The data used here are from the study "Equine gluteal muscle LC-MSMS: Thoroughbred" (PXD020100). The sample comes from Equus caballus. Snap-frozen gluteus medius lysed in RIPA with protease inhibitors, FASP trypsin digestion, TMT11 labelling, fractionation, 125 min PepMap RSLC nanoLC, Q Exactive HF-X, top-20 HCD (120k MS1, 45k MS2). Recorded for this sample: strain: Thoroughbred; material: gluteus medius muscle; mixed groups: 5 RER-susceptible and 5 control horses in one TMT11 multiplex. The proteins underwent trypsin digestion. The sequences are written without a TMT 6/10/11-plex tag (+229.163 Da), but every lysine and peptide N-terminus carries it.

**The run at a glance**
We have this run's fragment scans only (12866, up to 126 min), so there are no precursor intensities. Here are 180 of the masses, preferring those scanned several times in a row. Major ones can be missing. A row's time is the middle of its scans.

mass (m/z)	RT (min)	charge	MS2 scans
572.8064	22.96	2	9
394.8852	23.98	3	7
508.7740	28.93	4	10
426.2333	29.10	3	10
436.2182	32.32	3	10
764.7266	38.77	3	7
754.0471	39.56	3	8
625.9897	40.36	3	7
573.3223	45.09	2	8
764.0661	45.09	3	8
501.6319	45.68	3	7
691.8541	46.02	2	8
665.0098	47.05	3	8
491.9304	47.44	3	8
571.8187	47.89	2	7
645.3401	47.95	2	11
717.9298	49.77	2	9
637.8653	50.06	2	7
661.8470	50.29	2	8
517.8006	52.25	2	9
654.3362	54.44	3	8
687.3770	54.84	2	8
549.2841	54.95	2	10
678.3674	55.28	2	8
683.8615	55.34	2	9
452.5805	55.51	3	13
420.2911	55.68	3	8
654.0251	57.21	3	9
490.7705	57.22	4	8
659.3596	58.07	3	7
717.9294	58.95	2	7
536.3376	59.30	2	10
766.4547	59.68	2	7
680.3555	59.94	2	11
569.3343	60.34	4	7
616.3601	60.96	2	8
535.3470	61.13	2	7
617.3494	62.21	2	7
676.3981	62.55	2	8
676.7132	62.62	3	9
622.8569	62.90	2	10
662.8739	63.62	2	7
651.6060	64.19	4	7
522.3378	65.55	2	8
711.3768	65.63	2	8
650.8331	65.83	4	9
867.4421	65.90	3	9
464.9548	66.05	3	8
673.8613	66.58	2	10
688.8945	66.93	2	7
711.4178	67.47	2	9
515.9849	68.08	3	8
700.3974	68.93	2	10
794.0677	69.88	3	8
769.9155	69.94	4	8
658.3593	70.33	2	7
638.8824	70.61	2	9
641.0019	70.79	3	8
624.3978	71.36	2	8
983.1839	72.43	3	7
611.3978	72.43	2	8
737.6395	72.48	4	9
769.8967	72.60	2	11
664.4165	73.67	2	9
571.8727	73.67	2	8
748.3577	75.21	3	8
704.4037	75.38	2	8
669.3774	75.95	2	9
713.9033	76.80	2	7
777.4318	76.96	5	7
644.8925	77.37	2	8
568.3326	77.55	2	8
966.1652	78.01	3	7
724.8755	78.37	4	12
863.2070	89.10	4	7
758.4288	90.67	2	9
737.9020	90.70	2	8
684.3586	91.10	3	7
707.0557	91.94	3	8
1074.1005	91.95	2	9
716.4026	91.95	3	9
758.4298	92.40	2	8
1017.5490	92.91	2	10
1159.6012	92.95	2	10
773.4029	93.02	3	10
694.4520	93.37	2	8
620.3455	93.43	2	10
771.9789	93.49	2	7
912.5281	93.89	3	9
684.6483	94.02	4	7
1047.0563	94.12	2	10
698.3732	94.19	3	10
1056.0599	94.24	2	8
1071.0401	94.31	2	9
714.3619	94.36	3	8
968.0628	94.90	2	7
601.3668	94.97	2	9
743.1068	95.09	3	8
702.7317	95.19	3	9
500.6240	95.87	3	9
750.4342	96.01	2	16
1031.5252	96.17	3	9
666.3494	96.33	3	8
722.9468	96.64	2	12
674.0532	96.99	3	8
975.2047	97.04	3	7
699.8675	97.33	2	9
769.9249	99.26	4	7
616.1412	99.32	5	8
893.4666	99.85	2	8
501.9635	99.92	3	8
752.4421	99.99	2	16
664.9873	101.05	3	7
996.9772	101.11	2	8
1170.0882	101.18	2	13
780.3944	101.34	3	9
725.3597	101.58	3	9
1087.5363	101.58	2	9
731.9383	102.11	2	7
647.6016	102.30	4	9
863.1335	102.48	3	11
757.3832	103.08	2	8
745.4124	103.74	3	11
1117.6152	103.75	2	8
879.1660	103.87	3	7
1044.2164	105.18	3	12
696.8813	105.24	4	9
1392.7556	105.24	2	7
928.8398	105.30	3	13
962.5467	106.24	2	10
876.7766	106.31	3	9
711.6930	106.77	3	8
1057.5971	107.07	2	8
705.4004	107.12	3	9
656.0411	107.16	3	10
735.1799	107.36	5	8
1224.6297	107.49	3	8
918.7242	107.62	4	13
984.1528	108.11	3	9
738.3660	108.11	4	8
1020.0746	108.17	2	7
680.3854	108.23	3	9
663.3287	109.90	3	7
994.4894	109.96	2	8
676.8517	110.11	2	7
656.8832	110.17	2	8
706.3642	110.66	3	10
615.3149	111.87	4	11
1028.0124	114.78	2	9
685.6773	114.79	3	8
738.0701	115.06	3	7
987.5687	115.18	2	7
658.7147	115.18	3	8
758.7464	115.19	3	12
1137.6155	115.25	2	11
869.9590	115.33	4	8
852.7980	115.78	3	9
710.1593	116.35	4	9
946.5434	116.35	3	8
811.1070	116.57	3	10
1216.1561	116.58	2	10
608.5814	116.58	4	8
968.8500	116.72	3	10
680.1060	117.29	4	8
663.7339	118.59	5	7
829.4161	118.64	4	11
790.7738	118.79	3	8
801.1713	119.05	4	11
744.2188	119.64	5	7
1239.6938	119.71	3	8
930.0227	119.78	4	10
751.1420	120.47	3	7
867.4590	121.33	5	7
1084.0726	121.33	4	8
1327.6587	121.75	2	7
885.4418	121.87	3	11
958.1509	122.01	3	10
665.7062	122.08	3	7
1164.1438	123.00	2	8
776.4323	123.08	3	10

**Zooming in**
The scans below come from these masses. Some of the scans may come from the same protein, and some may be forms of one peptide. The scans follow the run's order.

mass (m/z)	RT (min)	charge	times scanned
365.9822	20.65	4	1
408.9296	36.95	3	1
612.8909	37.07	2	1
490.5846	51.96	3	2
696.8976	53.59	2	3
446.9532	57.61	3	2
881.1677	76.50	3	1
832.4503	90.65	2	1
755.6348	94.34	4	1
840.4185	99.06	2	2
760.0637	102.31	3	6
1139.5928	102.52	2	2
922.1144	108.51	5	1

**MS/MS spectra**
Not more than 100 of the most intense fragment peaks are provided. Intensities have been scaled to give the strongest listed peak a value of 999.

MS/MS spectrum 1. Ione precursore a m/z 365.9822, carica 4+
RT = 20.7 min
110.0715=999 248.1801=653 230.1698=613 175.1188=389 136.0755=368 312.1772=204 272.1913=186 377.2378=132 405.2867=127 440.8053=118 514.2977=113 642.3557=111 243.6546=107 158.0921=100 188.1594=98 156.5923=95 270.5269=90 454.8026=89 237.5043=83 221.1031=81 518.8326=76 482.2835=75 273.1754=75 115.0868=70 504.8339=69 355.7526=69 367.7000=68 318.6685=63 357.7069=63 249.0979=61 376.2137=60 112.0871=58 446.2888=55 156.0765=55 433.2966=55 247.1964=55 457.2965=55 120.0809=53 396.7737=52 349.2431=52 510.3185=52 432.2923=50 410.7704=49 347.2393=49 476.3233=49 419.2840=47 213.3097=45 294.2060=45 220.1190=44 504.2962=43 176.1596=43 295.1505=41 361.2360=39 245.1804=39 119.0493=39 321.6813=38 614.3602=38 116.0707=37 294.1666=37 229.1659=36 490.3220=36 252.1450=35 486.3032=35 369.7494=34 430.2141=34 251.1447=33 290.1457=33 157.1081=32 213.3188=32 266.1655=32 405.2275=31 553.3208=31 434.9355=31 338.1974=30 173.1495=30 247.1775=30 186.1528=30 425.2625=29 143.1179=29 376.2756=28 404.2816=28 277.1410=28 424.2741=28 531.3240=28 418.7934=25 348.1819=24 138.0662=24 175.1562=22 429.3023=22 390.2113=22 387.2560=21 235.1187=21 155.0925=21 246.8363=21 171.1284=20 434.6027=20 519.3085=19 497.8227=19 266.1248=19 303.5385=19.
First choice: RRPVVAAGLHR (0.99)
Assigned peaks:
- immonium H, 110.0715
- immonium R-NH3, 112.0871
- y2^2+, 156.5923
- y1-H2O, 157.1081
- y1-NH3, 158.0921
- y1, 175.1188
- tag ion, 230.1698
- b4^3+, 246.8363
- y2-H2O, 294.1666
- y2-NH3, 295.1505
- b6^3+, 303.5385
- y2, 312.1772
- b4-NH3^2+, 361.2360
- b4^2+, 369.7494
- b5-NH3^2+, 410.7704
- b5^2+, 419.2840
- y3, 425.2625
- b6-NH3^2+, 446.2888
- b6^2+, 454.8026
- y4, 482.2835
- b7^2+, 490.3220
- b8-NH3^2+, 510.3185
- b8^2+, 518.8326
- y5, 553.3208

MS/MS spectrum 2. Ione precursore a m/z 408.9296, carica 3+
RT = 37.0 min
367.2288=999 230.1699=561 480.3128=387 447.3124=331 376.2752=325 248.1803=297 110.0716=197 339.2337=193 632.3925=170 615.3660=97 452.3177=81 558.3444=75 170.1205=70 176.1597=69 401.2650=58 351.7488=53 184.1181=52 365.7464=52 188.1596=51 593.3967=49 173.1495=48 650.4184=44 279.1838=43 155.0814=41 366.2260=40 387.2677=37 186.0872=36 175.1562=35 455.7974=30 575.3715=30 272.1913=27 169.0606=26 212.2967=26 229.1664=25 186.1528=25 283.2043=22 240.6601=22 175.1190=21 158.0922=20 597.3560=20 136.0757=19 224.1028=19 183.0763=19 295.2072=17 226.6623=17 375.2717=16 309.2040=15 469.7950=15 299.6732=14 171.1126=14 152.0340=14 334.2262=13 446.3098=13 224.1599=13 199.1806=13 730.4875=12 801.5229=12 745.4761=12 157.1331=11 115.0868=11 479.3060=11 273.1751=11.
First choice: HILGQAK (0.99)
Assigned peaks:
- immonium H, 110.0716
- internal-GQ-CO, 158.0922
- internal-LG, 171.1126
- b1^2+, 184.1181
- internal-GQ, 186.0872
- y2^2+, 224.1599
- tag ion, 230.1699
- b2^2+, 240.6601
- a1, 339.2337
- b1, 367.2288
- y1, 376.2752
- y2, 447.3124
- a2, 452.3177
- b2, 480.3128
- y3-NH3, 558.3444
- y3, 575.3715
- b3, 593.3967
- y4-NH3, 615.3660
- y4, 632.3925
- b4, 650.4184
- y5, 745.4761

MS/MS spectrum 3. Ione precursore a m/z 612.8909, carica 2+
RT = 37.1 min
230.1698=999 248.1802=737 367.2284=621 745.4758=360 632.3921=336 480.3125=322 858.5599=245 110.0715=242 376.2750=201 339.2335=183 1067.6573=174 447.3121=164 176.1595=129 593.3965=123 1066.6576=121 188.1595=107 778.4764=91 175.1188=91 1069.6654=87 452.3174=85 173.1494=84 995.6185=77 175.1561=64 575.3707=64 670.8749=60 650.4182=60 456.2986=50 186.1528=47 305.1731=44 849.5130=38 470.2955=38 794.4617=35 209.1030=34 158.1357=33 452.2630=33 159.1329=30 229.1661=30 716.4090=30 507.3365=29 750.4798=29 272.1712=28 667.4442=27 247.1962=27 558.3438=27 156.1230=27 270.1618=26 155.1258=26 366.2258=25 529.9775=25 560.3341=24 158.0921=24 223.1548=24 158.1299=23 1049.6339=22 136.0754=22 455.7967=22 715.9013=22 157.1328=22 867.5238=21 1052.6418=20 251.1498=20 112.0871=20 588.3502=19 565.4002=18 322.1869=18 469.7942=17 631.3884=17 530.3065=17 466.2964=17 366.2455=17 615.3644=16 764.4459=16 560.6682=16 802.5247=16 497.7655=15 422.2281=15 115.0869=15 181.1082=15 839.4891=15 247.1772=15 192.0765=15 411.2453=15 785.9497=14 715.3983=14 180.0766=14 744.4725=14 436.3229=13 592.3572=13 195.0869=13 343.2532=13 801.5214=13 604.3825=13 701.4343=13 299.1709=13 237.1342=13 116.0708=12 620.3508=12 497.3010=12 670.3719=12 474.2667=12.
The same neutral mass as scan 2, in a different charge state and at about the same time. Recurring here: scan 2's b2, b3, b4, y1, y2, y3, y4 and y5.
First choice: HILGQAK (0.99)
Assigned peaks:
- immonium H, 110.0715
- tag ion, 230.1698
- internal-LGQ, 299.1709
- a1, 339.2335
- b1, 367.2284
- y1, 376.2750
- y2, 447.3121
- a2, 452.3174
- b2, 480.3125
- y3-NH3, 558.3438
- a3, 565.4002
- y3, 575.3707
- b3, 593.3965
- prec-NH3^2+, 604.3825
- y4-NH3, 615.3644
- y4, 632.3921
- b4, 650.4182
- y5, 745.4758
- a5, 750.4798
- b5, 778.4764
- b6, 849.5130
- y6, 858.5599

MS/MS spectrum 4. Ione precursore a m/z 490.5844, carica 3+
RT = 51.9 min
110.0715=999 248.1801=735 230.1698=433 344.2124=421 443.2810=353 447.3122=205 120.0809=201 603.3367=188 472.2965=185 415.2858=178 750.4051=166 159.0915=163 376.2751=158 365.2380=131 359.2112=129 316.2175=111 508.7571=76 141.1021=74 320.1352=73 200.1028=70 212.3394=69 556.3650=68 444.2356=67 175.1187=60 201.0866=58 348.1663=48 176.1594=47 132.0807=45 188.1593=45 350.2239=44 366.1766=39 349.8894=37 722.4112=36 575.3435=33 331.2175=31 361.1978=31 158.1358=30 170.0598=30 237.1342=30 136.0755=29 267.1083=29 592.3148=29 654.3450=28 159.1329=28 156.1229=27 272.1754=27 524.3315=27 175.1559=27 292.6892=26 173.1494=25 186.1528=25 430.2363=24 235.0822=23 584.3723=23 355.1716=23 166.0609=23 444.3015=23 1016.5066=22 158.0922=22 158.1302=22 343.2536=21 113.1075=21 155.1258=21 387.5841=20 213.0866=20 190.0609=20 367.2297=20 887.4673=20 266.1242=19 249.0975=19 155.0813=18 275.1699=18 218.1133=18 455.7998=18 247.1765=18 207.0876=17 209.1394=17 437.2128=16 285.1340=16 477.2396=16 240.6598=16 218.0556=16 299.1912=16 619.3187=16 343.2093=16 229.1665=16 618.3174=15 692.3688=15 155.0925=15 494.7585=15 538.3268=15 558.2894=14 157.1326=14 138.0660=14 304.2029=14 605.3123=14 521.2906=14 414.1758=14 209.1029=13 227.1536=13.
First choice: ELMFHEVHQA (0.99)
Assigned peaks:
- immonium H, 110.0715
- immonium F, 120.0809
- y2-H2O, 200.1028
- y2-NH3, 201.0866
- y2, 218.1133
- tag ion, 230.1698
- a1, 331.2175
- internal-HEV-H2O, 348.1663
- y3, 355.1716
- b1, 359.2112
- internal-HEV, 366.1766
- internal-FHE, 414.1758
- y4-NH3, 437.2128
- b5^2+, 444.2356
- a2, 444.3015
- b2, 472.2965
- b6^2+, 508.7571
- b7^2+, 558.2894
- a3, 575.3435
- b3, 603.3367
- a4, 722.4112
- b4, 750.4051
- b5, 887.4673
- b6, 1016.5066

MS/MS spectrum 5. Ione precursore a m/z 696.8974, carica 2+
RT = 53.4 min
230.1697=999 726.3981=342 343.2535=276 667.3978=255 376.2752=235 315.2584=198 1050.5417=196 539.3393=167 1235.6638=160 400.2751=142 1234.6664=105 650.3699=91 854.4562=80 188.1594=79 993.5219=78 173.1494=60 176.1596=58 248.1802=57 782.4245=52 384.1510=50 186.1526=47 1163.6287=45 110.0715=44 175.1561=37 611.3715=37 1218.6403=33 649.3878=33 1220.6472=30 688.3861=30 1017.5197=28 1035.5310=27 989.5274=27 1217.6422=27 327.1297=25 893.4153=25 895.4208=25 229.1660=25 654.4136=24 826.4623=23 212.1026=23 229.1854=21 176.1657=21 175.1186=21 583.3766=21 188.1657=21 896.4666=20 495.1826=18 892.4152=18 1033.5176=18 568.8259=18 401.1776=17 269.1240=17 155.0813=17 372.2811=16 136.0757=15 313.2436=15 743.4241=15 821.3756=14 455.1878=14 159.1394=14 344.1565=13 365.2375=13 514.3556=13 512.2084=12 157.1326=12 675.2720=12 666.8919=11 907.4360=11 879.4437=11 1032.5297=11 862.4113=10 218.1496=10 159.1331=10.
First choice: LGPNDQYK (0.99)
Assigned peaks:
- immonium Y, 136.0757
- internal-GP, 155.0813
- internal-PN, 212.1026
- tag ion, 230.1697
- internal-GPN, 269.1240
- a1, 315.2584
- internal-PND, 327.1297
- b1, 343.2535
- a2, 372.2811
- y1, 376.2752
- internal-GPND, 384.1510
- b2, 400.2751
- internal-PNDQ, 455.1878
- y2, 539.3393
- a4, 583.3766
- b4, 611.3715
- y3-H2O, 649.3878
- y3-NH3, 650.3699
- y3, 667.3978
- prec-NH3^2+, 688.3861
- b5, 726.3981
- y4, 782.4245
- a6, 826.4623
- b6, 854.4562
- y5-NH3, 879.4437
- y5, 896.4666
- a7, 989.5274
- y6, 993.5219
- b7, 1017.5197
- y7-H2O, 1032.5297
- y7-NH3, 1033.5176
- y7, 1050.5417

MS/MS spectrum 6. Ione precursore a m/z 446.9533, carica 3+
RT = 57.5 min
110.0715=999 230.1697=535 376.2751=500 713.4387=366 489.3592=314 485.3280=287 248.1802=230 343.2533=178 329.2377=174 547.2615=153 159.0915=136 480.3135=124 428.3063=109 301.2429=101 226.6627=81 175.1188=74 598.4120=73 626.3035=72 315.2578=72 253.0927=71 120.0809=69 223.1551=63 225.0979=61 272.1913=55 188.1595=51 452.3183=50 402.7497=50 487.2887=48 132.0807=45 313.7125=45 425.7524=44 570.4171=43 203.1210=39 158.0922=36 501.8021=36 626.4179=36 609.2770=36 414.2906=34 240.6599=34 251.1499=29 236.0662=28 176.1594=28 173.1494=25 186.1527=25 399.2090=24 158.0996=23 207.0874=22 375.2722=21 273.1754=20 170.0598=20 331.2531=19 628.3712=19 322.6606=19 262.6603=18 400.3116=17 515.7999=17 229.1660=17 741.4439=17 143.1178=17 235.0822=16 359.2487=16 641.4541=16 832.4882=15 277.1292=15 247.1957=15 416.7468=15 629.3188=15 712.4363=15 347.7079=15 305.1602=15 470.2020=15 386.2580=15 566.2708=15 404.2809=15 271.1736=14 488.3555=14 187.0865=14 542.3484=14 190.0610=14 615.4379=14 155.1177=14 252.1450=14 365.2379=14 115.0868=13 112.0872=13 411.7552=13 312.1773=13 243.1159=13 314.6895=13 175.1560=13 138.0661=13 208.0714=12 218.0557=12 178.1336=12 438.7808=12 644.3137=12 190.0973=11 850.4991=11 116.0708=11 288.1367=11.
First choice: VVGIDHIK (0.99)
Assigned peaks:
- immonium H, 110.0715
- internal-HI-CO, 223.1551
- internal-DH-CO, 225.0979
- tag ion, 230.1697
- internal-HI, 251.1499
- internal-DH, 253.0927
- a1, 301.2429
- y3^2+, 313.7125
- b1, 329.2377
- y1-NH3, 359.2487
- y1, 376.2751
- a2, 400.3116
- b6-H2O^2+, 416.7468
- b6^2+, 425.7524
- b2, 428.3063
- b3, 485.3280
- y2, 489.3592
- a4, 570.4171
- b4, 598.4120
- y3, 626.4179
- b5, 713.4387
- y4, 741.4439
- b6-H2O, 832.4882
- b6, 850.4991

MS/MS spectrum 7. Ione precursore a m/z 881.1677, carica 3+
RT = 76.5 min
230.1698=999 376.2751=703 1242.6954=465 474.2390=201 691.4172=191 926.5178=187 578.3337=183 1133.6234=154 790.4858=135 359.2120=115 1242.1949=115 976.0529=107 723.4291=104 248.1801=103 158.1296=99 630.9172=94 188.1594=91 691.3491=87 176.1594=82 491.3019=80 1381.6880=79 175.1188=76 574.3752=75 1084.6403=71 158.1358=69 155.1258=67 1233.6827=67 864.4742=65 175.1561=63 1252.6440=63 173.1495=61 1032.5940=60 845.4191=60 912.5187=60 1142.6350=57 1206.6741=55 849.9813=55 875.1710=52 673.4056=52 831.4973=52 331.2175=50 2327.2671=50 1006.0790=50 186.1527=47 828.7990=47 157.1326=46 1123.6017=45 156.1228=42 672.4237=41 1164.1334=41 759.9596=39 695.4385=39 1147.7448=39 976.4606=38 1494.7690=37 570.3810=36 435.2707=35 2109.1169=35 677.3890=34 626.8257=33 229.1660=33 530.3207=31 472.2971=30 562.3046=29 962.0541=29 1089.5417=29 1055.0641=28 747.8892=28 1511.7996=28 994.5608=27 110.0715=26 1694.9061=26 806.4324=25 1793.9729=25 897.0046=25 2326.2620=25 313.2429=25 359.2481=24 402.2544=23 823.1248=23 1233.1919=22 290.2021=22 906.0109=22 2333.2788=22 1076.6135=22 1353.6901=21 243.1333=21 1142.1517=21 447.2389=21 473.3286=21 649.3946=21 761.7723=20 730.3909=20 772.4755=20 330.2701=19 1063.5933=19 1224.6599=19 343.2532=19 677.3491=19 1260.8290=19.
First choice: EDKYEEEIKVLSDK (0.99)
Assigned peaks:
- tag ion, 230.1698
- internal-EI, 243.1333
- a1, 331.2175
- b1, 359.2120
- y1-NH3, 359.2481
- y1, 376.2751
- b2, 474.2390
- y2, 491.3019
- b5^2+, 562.3046
- y6^2+, 574.3752
- y3, 578.3337
- b6^2+, 626.8257
- y7^2+, 630.9172
- y4-H2O, 673.4056
- b7^2+, 691.3491
- y4, 691.4172
- y8^2+, 695.4385
- y12^3+, 723.4291
- b8^2+, 747.8892
- y9^2+, 759.9596
- y13^3+, 761.7723
- y5-H2O, 772.4755
- y5, 790.4858
- b3, 831.4973
- prec-H2O^3+, 875.1710
- y11-H2O^2+, 897.0046
- y11^2+, 906.0109
- b9^2+, 926.5178
- b10^2+, 976.0529
- b4, 994.5608
- b11^2+, 1032.5940
- y12^2+, 1084.6403
- b5, 1123.6017
- b13^2+, 1133.6234
- y13^2+, 1142.1517
- y6, 1147.7448
- b6, 1252.6440
- y7, 1260.8290
- a7, 1353.6901
- b7, 1381.6880
- b8, 1494.7690

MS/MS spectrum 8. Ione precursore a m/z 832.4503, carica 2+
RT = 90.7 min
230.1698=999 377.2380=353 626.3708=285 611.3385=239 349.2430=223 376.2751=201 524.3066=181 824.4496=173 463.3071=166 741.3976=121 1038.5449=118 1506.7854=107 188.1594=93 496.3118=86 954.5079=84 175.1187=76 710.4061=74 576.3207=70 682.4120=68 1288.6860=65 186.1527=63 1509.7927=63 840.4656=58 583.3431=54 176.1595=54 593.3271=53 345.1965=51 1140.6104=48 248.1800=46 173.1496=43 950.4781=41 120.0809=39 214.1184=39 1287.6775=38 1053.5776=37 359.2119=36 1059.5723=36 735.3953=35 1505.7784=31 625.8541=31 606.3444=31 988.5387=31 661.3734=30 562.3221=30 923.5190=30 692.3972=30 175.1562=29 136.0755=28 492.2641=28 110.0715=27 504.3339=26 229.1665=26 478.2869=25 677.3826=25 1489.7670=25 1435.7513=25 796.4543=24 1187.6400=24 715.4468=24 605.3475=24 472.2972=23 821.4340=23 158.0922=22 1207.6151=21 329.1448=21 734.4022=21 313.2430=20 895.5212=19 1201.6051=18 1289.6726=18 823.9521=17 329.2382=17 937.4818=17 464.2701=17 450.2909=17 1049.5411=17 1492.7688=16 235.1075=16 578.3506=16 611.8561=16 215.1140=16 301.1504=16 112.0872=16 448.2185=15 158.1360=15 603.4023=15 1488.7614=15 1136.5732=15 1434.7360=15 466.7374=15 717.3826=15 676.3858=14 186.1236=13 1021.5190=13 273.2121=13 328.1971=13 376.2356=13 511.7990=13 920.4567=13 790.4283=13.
First choice: FFSVNVDYSK (0.99)
Assigned peaks:
- immonium F, 120.0809
- immonium Y, 136.0755
- internal-VN-CO, 186.1236
- internal-VN, 214.1184
- tag ion, 230.1698
- internal-FS, 235.1075
- internal-SVN, 301.1504
- internal-NVD, 329.1448
- a1, 349.2430
- y1, 376.2751
- b1, 377.2380
- internal-FSVN, 448.2185
- y2, 463.3071
- a2, 496.3118
- b2, 524.3066
- a3, 583.3431
- b3-H2O, 593.3271
- b3, 611.3385
- y3, 626.3708
- a4, 682.4120
- b4-H2O, 692.3972
- b4, 710.4061
- y4, 741.3976
- a5, 796.4543
- prec-NH3^2+, 823.9521
- b5, 824.4496
- y5, 840.4656
- a6, 895.5212
- b6, 923.5190
- y6-NH3, 937.4818
- y6, 954.5079
- b7-NH3, 1021.5190
- b7, 1038.5449
- y7, 1053.5776
- y8, 1140.6104
- b8, 1201.6051
- y9, 1287.6775

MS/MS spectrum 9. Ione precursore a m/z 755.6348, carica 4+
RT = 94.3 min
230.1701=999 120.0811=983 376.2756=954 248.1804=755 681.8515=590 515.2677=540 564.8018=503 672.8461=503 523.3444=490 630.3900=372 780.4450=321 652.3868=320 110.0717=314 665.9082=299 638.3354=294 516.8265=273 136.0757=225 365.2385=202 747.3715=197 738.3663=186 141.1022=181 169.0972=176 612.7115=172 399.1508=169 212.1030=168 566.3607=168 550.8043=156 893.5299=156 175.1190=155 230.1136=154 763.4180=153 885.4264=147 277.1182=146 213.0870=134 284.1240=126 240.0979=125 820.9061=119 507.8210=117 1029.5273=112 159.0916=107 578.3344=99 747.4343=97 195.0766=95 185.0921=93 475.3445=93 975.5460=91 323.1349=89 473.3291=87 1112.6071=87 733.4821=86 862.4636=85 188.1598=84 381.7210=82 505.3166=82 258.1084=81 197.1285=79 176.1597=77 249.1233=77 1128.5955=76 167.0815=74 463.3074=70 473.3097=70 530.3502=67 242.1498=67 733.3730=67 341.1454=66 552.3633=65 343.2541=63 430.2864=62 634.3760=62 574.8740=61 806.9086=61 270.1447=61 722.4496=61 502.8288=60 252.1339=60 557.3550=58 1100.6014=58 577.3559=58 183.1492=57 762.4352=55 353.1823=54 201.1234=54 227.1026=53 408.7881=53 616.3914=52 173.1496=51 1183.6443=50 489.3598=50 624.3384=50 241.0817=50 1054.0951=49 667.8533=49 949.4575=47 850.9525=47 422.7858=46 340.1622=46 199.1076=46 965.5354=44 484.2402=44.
First choice: RAEGANSNVFSMFEQTQIQEFK (0.99)
Assigned peaks:
- immonium F, 120.0811
- internal-QT-H2O, 212.1030
- internal-QT, 230.1136
- tag ion, 230.1701
- internal-EQ-H2O, 240.0979
- internal-QI, 242.1498
- internal-FE-CO, 249.1233
- internal-EQ, 258.1084
- internal-FE, 277.1182
- y1, 376.2756
- y4-H2O^2+, 381.7210
- b8^2+, 515.2677
- y2, 523.3444
- b9^2+, 564.8018
- y3-H2O, 634.3760
- b10^2+, 638.3354
- y3, 652.3868
- b11-H2O^2+, 672.8461
- b11^2+, 681.8515
- b12-H2O^2+, 738.3663
- b12^2+, 747.3715
- y4-H2O, 762.4352
- y4-NH3, 763.4180
- y4, 780.4450
- b13^2+, 820.9061
- b14^2+, 885.4264
- y5, 893.5299
- b15^2+, 949.4575
- b8, 1029.5273
- a9, 1100.6014
- b9, 1128.5955

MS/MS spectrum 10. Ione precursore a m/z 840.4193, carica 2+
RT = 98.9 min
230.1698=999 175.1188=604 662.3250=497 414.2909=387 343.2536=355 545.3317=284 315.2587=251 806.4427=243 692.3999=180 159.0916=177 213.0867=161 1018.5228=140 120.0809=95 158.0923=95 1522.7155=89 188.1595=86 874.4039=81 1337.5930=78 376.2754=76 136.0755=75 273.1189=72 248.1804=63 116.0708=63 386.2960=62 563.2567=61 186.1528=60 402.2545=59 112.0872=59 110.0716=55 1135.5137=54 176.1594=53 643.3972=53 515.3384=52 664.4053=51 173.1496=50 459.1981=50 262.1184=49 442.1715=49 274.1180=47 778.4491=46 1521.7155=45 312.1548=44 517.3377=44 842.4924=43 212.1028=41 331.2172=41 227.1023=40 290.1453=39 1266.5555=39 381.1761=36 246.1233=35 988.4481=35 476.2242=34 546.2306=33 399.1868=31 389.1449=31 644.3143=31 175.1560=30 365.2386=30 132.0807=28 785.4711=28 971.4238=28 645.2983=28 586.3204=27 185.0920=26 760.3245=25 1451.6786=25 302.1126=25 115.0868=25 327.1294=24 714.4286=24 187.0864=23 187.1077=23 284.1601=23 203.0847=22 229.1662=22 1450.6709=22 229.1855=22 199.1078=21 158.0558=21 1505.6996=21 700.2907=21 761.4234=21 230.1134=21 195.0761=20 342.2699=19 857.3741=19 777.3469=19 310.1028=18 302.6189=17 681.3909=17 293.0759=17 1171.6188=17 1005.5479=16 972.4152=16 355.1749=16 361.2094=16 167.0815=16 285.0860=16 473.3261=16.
First choice: LAMFNPDVSWDR (0.99)
Assigned peaks:
- immonium R-NH3, 112.0872
- immonium F, 120.0809
- y1-NH3, 158.0923
- immonium W, 159.0916
- y1, 175.1188
- internal-PD-CO, 185.0920
- internal-VS, 187.1077
- internal-AM, 203.0847
- internal-NP, 212.1028
- internal-PD, 213.0867
- tag ion, 230.1698
- internal-SW-CO, 246.1233
- internal-FN, 262.1184
- y2-NH3, 273.1189
- internal-SW, 274.1180
- y2, 290.1453
- internal-WD, 302.1126
- internal-PDV, 312.1548
- a1, 315.2587
- internal-NPD, 327.1294
- b1, 343.2536
- a2, 386.2960
- internal-SWD, 389.1449
- internal-PDVS, 399.1868
- b2, 414.2909
- y3-NH3, 459.1981
- y3, 476.2242
- a3, 517.3377
- b3, 545.3317
- y4-NH3, 546.2306
- y4, 563.2567
- y5-H2O, 644.3143
- y5-NH3, 645.2983
- y5, 662.3250
- a4, 664.4053
- b4, 692.3999
- internal-PDVSWD, 700.2907
- y6-NH3, 760.3245
- y6, 777.3469
- a5, 778.4491
- b5, 806.4427
- y7-NH3, 857.3741
- y7, 874.4039
- y8-NH3, 971.4238
- y8, 988.4481
- b7, 1018.5228
- y9, 1135.5137
- y10, 1266.5555
- y11, 1337.5930

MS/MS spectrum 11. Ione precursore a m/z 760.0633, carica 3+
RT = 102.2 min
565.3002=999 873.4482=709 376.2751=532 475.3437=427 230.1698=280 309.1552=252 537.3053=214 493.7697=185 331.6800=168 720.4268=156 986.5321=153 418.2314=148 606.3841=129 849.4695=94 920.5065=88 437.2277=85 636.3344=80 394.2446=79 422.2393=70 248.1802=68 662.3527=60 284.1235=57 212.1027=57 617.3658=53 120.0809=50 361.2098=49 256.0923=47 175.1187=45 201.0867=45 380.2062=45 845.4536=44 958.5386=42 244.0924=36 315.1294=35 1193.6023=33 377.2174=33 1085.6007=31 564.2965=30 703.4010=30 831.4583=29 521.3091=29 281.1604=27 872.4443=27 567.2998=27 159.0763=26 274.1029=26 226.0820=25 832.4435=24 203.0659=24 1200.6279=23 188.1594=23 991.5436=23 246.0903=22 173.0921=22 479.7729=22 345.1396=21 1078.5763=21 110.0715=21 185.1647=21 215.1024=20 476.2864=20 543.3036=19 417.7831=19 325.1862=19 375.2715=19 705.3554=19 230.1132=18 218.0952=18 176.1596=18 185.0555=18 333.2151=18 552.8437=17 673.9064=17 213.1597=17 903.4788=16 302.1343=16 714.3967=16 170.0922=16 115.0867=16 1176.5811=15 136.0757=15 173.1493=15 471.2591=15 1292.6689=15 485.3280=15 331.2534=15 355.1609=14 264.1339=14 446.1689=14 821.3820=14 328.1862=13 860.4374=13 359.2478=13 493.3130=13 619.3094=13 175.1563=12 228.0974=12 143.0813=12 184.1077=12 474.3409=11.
First choice: MGFPPNIVDSAAENMVK (0.99)
Assigned peaks:
- internal-AA-CO, 115.0867
- immonium F, 120.0809
- internal-AA, 143.0813
- internal-SA, 159.0763
- internal-AE-CO, 173.0921
- internal-PN-CO, 184.1077
- internal-DS-H2O, 185.0555
- internal-IV-CO, 185.1647
- internal-AE, 201.0867
- internal-DS, 203.0659
- internal-PN, 212.1027
- internal-IV, 213.1597
- internal-VD, 215.1024
- internal-NM-CO, 218.0952
- internal-EN-H2O, 226.0820
- internal-SAA, 230.1132
- tag ion, 230.1698
- internal-EN, 244.0924
- internal-NM, 246.0903
- internal-DSA-H2O, 256.0923
- internal-DSA, 274.1029
- internal-VDS-H2O, 284.1235
- internal-VDS, 302.1343
- internal-PPN, 309.1552
- internal-AEN, 315.1294
- internal-PNI, 325.1862
- internal-IVD, 328.1862
- a1, 333.2151
- internal-DSAA, 345.1396
- y1-NH3, 359.2478
- b1, 361.2098
- y1, 376.2751
- b2, 418.2314
- internal-PPNI, 422.2393
- internal-AENM, 446.1689
- y2, 475.3437
- internal-PPNIV, 521.3091
- a3, 537.3053
- b3, 565.3002
- y3, 606.3841
- internal-PPNIVD, 636.3344
- b4, 662.3527
- y4-NH3, 703.4010
- y4, 720.4268
- y5-H2O, 831.4583
- y5-NH3, 832.4435
- a6, 845.4536
- y5, 849.4695
- b6, 873.4482
- y6-NH3, 903.4788
- y6, 920.5065
- a7, 958.5386
- b7, 986.5321
- y7, 991.5436
- y8, 1078.5763
- b8, 1085.6007
- y9-NH3, 1176.5811
- y9, 1193.6023
- b9, 1200.6279
- y10, 1292.6689

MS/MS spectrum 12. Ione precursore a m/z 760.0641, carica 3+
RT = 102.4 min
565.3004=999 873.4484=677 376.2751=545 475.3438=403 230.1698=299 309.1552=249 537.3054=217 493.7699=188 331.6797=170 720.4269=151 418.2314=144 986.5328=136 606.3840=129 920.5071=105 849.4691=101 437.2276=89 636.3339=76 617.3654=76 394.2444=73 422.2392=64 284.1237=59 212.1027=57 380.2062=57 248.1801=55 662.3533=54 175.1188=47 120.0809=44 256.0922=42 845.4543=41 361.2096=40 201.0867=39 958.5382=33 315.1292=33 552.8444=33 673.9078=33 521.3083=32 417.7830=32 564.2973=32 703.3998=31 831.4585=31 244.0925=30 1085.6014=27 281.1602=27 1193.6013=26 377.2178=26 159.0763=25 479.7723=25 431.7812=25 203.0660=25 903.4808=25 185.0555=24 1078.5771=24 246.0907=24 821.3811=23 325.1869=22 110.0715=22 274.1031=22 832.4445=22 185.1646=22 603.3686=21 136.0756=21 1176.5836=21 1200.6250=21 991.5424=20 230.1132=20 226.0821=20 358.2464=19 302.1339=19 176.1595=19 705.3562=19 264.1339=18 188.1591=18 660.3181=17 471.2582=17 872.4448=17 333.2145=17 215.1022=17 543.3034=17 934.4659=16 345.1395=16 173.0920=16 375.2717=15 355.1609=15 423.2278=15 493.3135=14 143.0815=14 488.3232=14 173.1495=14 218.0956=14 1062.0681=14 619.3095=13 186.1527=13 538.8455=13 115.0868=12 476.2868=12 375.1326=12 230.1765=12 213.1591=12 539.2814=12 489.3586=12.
The same precursor as scan 11 and at about the same time. The peaks in common include scan 11's y2, y3, y4, y5, y6, y7, y8 and y9.
First choice: MGFPPNIVDSAAENMVK (0.99)
Assigned peaks:
- internal-AA-CO, 115.0868
- immonium F, 120.0809
- internal-AA, 143.0815
- internal-SA, 159.0763
- internal-AE-CO, 173.0920
- internal-DS-H2O, 185.0555
- internal-IV-CO, 185.1646
- internal-AE, 201.0867
- internal-DS, 203.0660
- internal-PN, 212.1027
- internal-IV, 213.1591
- internal-VD, 215.1022
- internal-NM-CO, 218.0956
- internal-EN-H2O, 226.0821
- internal-SAA, 230.1132
- tag ion, 230.1698
- internal-EN, 244.0925
- internal-NM, 246.0907
- internal-DSA-H2O, 256.0922
- internal-DSA, 274.1031
- internal-VDS-H2O, 284.1237
- internal-VDS, 302.1339
- internal-PPN, 309.1552
- internal-AEN, 315.1292
- internal-PNI, 325.1869
- a1, 333.2145
- internal-DSAA, 345.1395
- b1, 361.2096
- internal-ENM, 375.1326
- y1, 376.2751
- b2, 418.2314
- internal-PPNI, 422.2392
- y2, 475.3438
- internal-PPNIV, 521.3083
- a3, 537.3054
- internal-PNIVD, 539.2814
- b3, 565.3004
- y3, 606.3840
- internal-PPNIVD, 636.3339
- b4, 662.3533
- y4-NH3, 703.3998
- y4, 720.4269
- y5-H2O, 831.4585
- y5-NH3, 832.4445
- a6, 845.4543
- y5, 849.4691
- b6, 873.4484
- y6-NH3, 903.4808
- y6, 920.5071
- a7, 958.5382
- b7, 986.5328
- y7, 991.5424
- y8, 1078.5771
- b8, 1085.6014
- y9-NH3, 1176.5836
- y9, 1193.6013
- b9, 1200.6250

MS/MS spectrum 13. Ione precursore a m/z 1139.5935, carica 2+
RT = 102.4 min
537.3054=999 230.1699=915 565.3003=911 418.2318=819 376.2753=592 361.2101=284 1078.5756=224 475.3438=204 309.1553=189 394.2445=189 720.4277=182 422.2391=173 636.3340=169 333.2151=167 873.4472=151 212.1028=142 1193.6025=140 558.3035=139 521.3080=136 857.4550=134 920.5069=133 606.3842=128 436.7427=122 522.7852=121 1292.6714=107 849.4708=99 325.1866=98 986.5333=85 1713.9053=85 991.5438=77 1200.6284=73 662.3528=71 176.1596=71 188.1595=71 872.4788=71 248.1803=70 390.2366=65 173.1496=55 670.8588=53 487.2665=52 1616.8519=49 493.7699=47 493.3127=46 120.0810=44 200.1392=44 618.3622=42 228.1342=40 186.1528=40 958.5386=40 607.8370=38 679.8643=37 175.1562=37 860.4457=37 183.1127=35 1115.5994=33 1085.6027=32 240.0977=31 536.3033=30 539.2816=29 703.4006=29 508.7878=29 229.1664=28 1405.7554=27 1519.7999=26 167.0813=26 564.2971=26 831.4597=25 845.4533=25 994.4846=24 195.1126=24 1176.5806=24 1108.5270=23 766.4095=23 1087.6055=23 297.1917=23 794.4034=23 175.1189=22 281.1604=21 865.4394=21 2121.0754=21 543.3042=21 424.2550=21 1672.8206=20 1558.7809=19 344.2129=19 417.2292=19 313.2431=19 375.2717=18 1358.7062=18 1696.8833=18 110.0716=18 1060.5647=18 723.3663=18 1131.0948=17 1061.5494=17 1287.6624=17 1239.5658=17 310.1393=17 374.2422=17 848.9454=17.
The same neutral mass as scan 12, in a different charge state and at about the same time. Recurring here: that scan's y2, y3, y4, y5, y6, y7, y8 and y9.
First choice: MGFPPNIVDSAAENMVK (0.99)
Assigned peaks:
- immonium F, 120.0810
- internal-PP, 195.1126
- internal-NI-CO, 200.1392
- internal-PN, 212.1028
- internal-NI, 228.1342
- tag ion, 230.1699
- internal-PPN, 309.1553
- internal-PNI, 325.1866
- a1, 333.2151
- b1, 361.2101
- y1, 376.2753
- a2, 390.2366
- b2, 418.2318
- internal-PPNI, 422.2391
- internal-PNIV, 424.2550
- y2, 475.3438
- internal-PPNIV, 521.3080
- a3, 537.3054
- internal-PNIVD, 539.2816
- b3, 565.3003
- y3, 606.3842
- internal-PPNIVD, 636.3340
- b4, 662.3528
- y4-NH3, 703.4006
- y4, 720.4277
- y5-H2O, 831.4597
- a6, 845.4533
- y14-NH3^2+, 848.9454
- y5, 849.4708
- y14^2+, 857.4550
- b6, 873.4472
- y6, 920.5069
- a7, 958.5386
- b7, 986.5333
- y7, 991.5438
- y8-H2O, 1060.5647
- y8-NH3, 1061.5494
- y8, 1078.5756
- b8, 1085.6027
- prec-NH3^2+, 1131.0948
- y9-NH3, 1176.5806
- y9, 1193.6025
- b9, 1200.6284
- b10, 1287.6624
- y10, 1292.6714
- b11, 1358.7062
- y11, 1405.7554
- y12, 1519.7999
- b13, 1558.7809
- y13, 1616.8519
- b14, 1672.8206
- y14-NH3, 1696.8833
- y14, 1713.9053

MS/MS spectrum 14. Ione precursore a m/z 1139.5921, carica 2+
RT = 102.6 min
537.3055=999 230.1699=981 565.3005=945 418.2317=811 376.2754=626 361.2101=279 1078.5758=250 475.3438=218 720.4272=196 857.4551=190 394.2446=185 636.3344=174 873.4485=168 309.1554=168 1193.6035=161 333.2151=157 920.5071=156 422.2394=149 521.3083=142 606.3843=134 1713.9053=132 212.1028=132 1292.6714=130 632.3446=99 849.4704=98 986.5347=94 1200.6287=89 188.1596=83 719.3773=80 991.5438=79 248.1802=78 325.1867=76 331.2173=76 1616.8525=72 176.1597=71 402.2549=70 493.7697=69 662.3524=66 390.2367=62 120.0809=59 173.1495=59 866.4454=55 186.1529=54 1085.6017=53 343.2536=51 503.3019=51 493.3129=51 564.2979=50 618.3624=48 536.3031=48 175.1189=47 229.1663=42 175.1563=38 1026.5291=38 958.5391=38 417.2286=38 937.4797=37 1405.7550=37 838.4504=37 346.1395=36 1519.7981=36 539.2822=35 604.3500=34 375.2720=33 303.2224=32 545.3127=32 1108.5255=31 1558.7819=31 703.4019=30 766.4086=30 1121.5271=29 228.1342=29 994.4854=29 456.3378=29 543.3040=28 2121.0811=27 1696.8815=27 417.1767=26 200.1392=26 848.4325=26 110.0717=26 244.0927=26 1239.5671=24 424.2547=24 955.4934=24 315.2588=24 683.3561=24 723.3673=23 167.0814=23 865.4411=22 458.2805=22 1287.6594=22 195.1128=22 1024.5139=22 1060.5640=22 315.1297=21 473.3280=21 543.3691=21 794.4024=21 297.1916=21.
Same neutral mass as scan 12, at another charge and at about the same time. The peaks in common include scan 12's y2, y3, y4, y5, y6, y7, y8 and y9.
First choice: MGFPPNIVDSAAENMVK (0.99)
Assigned peaks:
- immonium F, 120.0809
- internal-PP, 195.1128
- internal-NI-CO, 200.1392
- internal-PN, 212.1028
- internal-NI, 228.1342
- tag ion, 230.1699
- internal-EN, 244.0927
- internal-PPN, 309.1554
- internal-AEN, 315.1297
- internal-PNI, 325.1867
- a1, 333.2151
- b1, 361.2101
- y1, 376.2754
- a2, 390.2367
- b2, 418.2317
- internal-PPNI, 422.2394
- internal-PNIV, 424.2547
- y2, 475.3438
- internal-PPNIV, 521.3083
- a3, 537.3055
- internal-PNIVD, 539.2822
- b3, 565.3005
- y3, 606.3843
- internal-PPNIVD, 636.3344
- b4, 662.3524
- y4-NH3, 703.4019
- y4, 720.4272
- y5, 849.4704
- y14^2+, 857.4551
- b6, 873.4485
- y6, 920.5071
- a7, 958.5391
- b7, 986.5347
- y7, 991.5438
- y8-H2O, 1060.5640
- y8, 1078.5758
- b8, 1085.6017
- y9, 1193.6035
- b9, 1200.6287
- b10, 1287.6594
- y10, 1292.6714
- y11, 1405.7550
- y12, 1519.7981
- b13, 1558.7819
- y13, 1616.8525
- y14-NH3, 1696.8815
- y14, 1713.9053

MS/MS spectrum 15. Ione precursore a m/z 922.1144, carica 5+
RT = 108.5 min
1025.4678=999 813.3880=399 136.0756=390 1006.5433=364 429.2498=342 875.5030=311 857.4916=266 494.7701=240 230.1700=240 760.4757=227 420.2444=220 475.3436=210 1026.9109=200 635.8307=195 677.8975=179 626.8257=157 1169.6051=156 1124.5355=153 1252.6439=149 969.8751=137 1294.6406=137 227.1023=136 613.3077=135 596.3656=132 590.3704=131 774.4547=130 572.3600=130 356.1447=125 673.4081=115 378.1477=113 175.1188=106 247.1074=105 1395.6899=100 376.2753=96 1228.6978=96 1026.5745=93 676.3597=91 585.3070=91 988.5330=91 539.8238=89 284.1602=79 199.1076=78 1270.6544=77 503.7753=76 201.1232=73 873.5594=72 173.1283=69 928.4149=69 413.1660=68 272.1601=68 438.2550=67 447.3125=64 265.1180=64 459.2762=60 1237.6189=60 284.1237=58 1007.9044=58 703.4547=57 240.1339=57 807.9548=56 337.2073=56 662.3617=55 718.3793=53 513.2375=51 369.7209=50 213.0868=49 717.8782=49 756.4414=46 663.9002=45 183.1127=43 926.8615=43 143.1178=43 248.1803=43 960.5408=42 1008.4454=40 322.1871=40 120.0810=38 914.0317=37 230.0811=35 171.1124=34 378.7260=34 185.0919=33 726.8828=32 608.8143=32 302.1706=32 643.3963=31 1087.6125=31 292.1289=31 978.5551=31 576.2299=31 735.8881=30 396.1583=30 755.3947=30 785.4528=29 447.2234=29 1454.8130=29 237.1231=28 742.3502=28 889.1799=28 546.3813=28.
First choice: AGPHKEIYPYVIQELRPTLNELGISTPEELGLDKV (0.90)
Assigned peaks:
- immonium Y, 136.0756
- tag ion, 230.1700
- internal-IST-H2O, 284.1602
- internal-IST, 302.1706
- internal-PEE, 356.1447
- y2, 475.3436
- b6^2+, 539.8238
- y3-H2O, 572.3600
- y3, 590.3704
- b7^2+, 596.3656
- internal-GLDK, 643.3963
- b8^2+, 677.8975
- y4, 703.4547
- y5, 760.4757
- b10^2+, 807.9548
- b11^2+, 857.4916
- y6, 873.5594
- b12^2+, 914.0317
- b20^3+, 926.8615
- b21^3+, 969.8751
- b23^3+, 1026.5745
- b23^3+ isotope, 1026.9109
- y9, 1228.6978

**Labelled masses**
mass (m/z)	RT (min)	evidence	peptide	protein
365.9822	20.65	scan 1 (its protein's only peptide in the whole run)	RRPVVAAGLHR	NDUFC2 (rests on one peptide)
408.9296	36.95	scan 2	HILGQAK	NDUFA4
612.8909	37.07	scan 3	HILGQAK	NDUFA4
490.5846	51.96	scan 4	ELMFHEVHQA	COQ10A
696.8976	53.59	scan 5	LGPNDQYK	NDUFA4
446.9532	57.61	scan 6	VVGIDHIK	PCMT1
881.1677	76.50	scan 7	EDKYEEEIKVLSDK	TPM1
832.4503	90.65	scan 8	FFSVNVDYSK	NDUFA4
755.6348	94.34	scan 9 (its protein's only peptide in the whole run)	RAEGANSNVFSMFEQTQIQEFK	MYL2 (rests on one peptide)
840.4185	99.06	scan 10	LAMFNPDVSWDR	NDUFA4
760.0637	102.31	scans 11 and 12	MGFPPNIVDSAAENMVK	SUCLA2
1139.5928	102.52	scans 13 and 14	MGFPPNIVDSAAENMVK	SUCLA2
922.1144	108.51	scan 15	AGPHKEIYPYVIQELRPTLNELGISTPEELGLDKV	COX5A

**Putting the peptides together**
- Scans 2, 3, 5, 8 and 10: 4 peptides of Cytochrome c oxidase subunit NDUFA4 (NDUFA4, F6ZIP2). These scans cover residues 4-10, 36-47 and 57-74 of its 82 residues.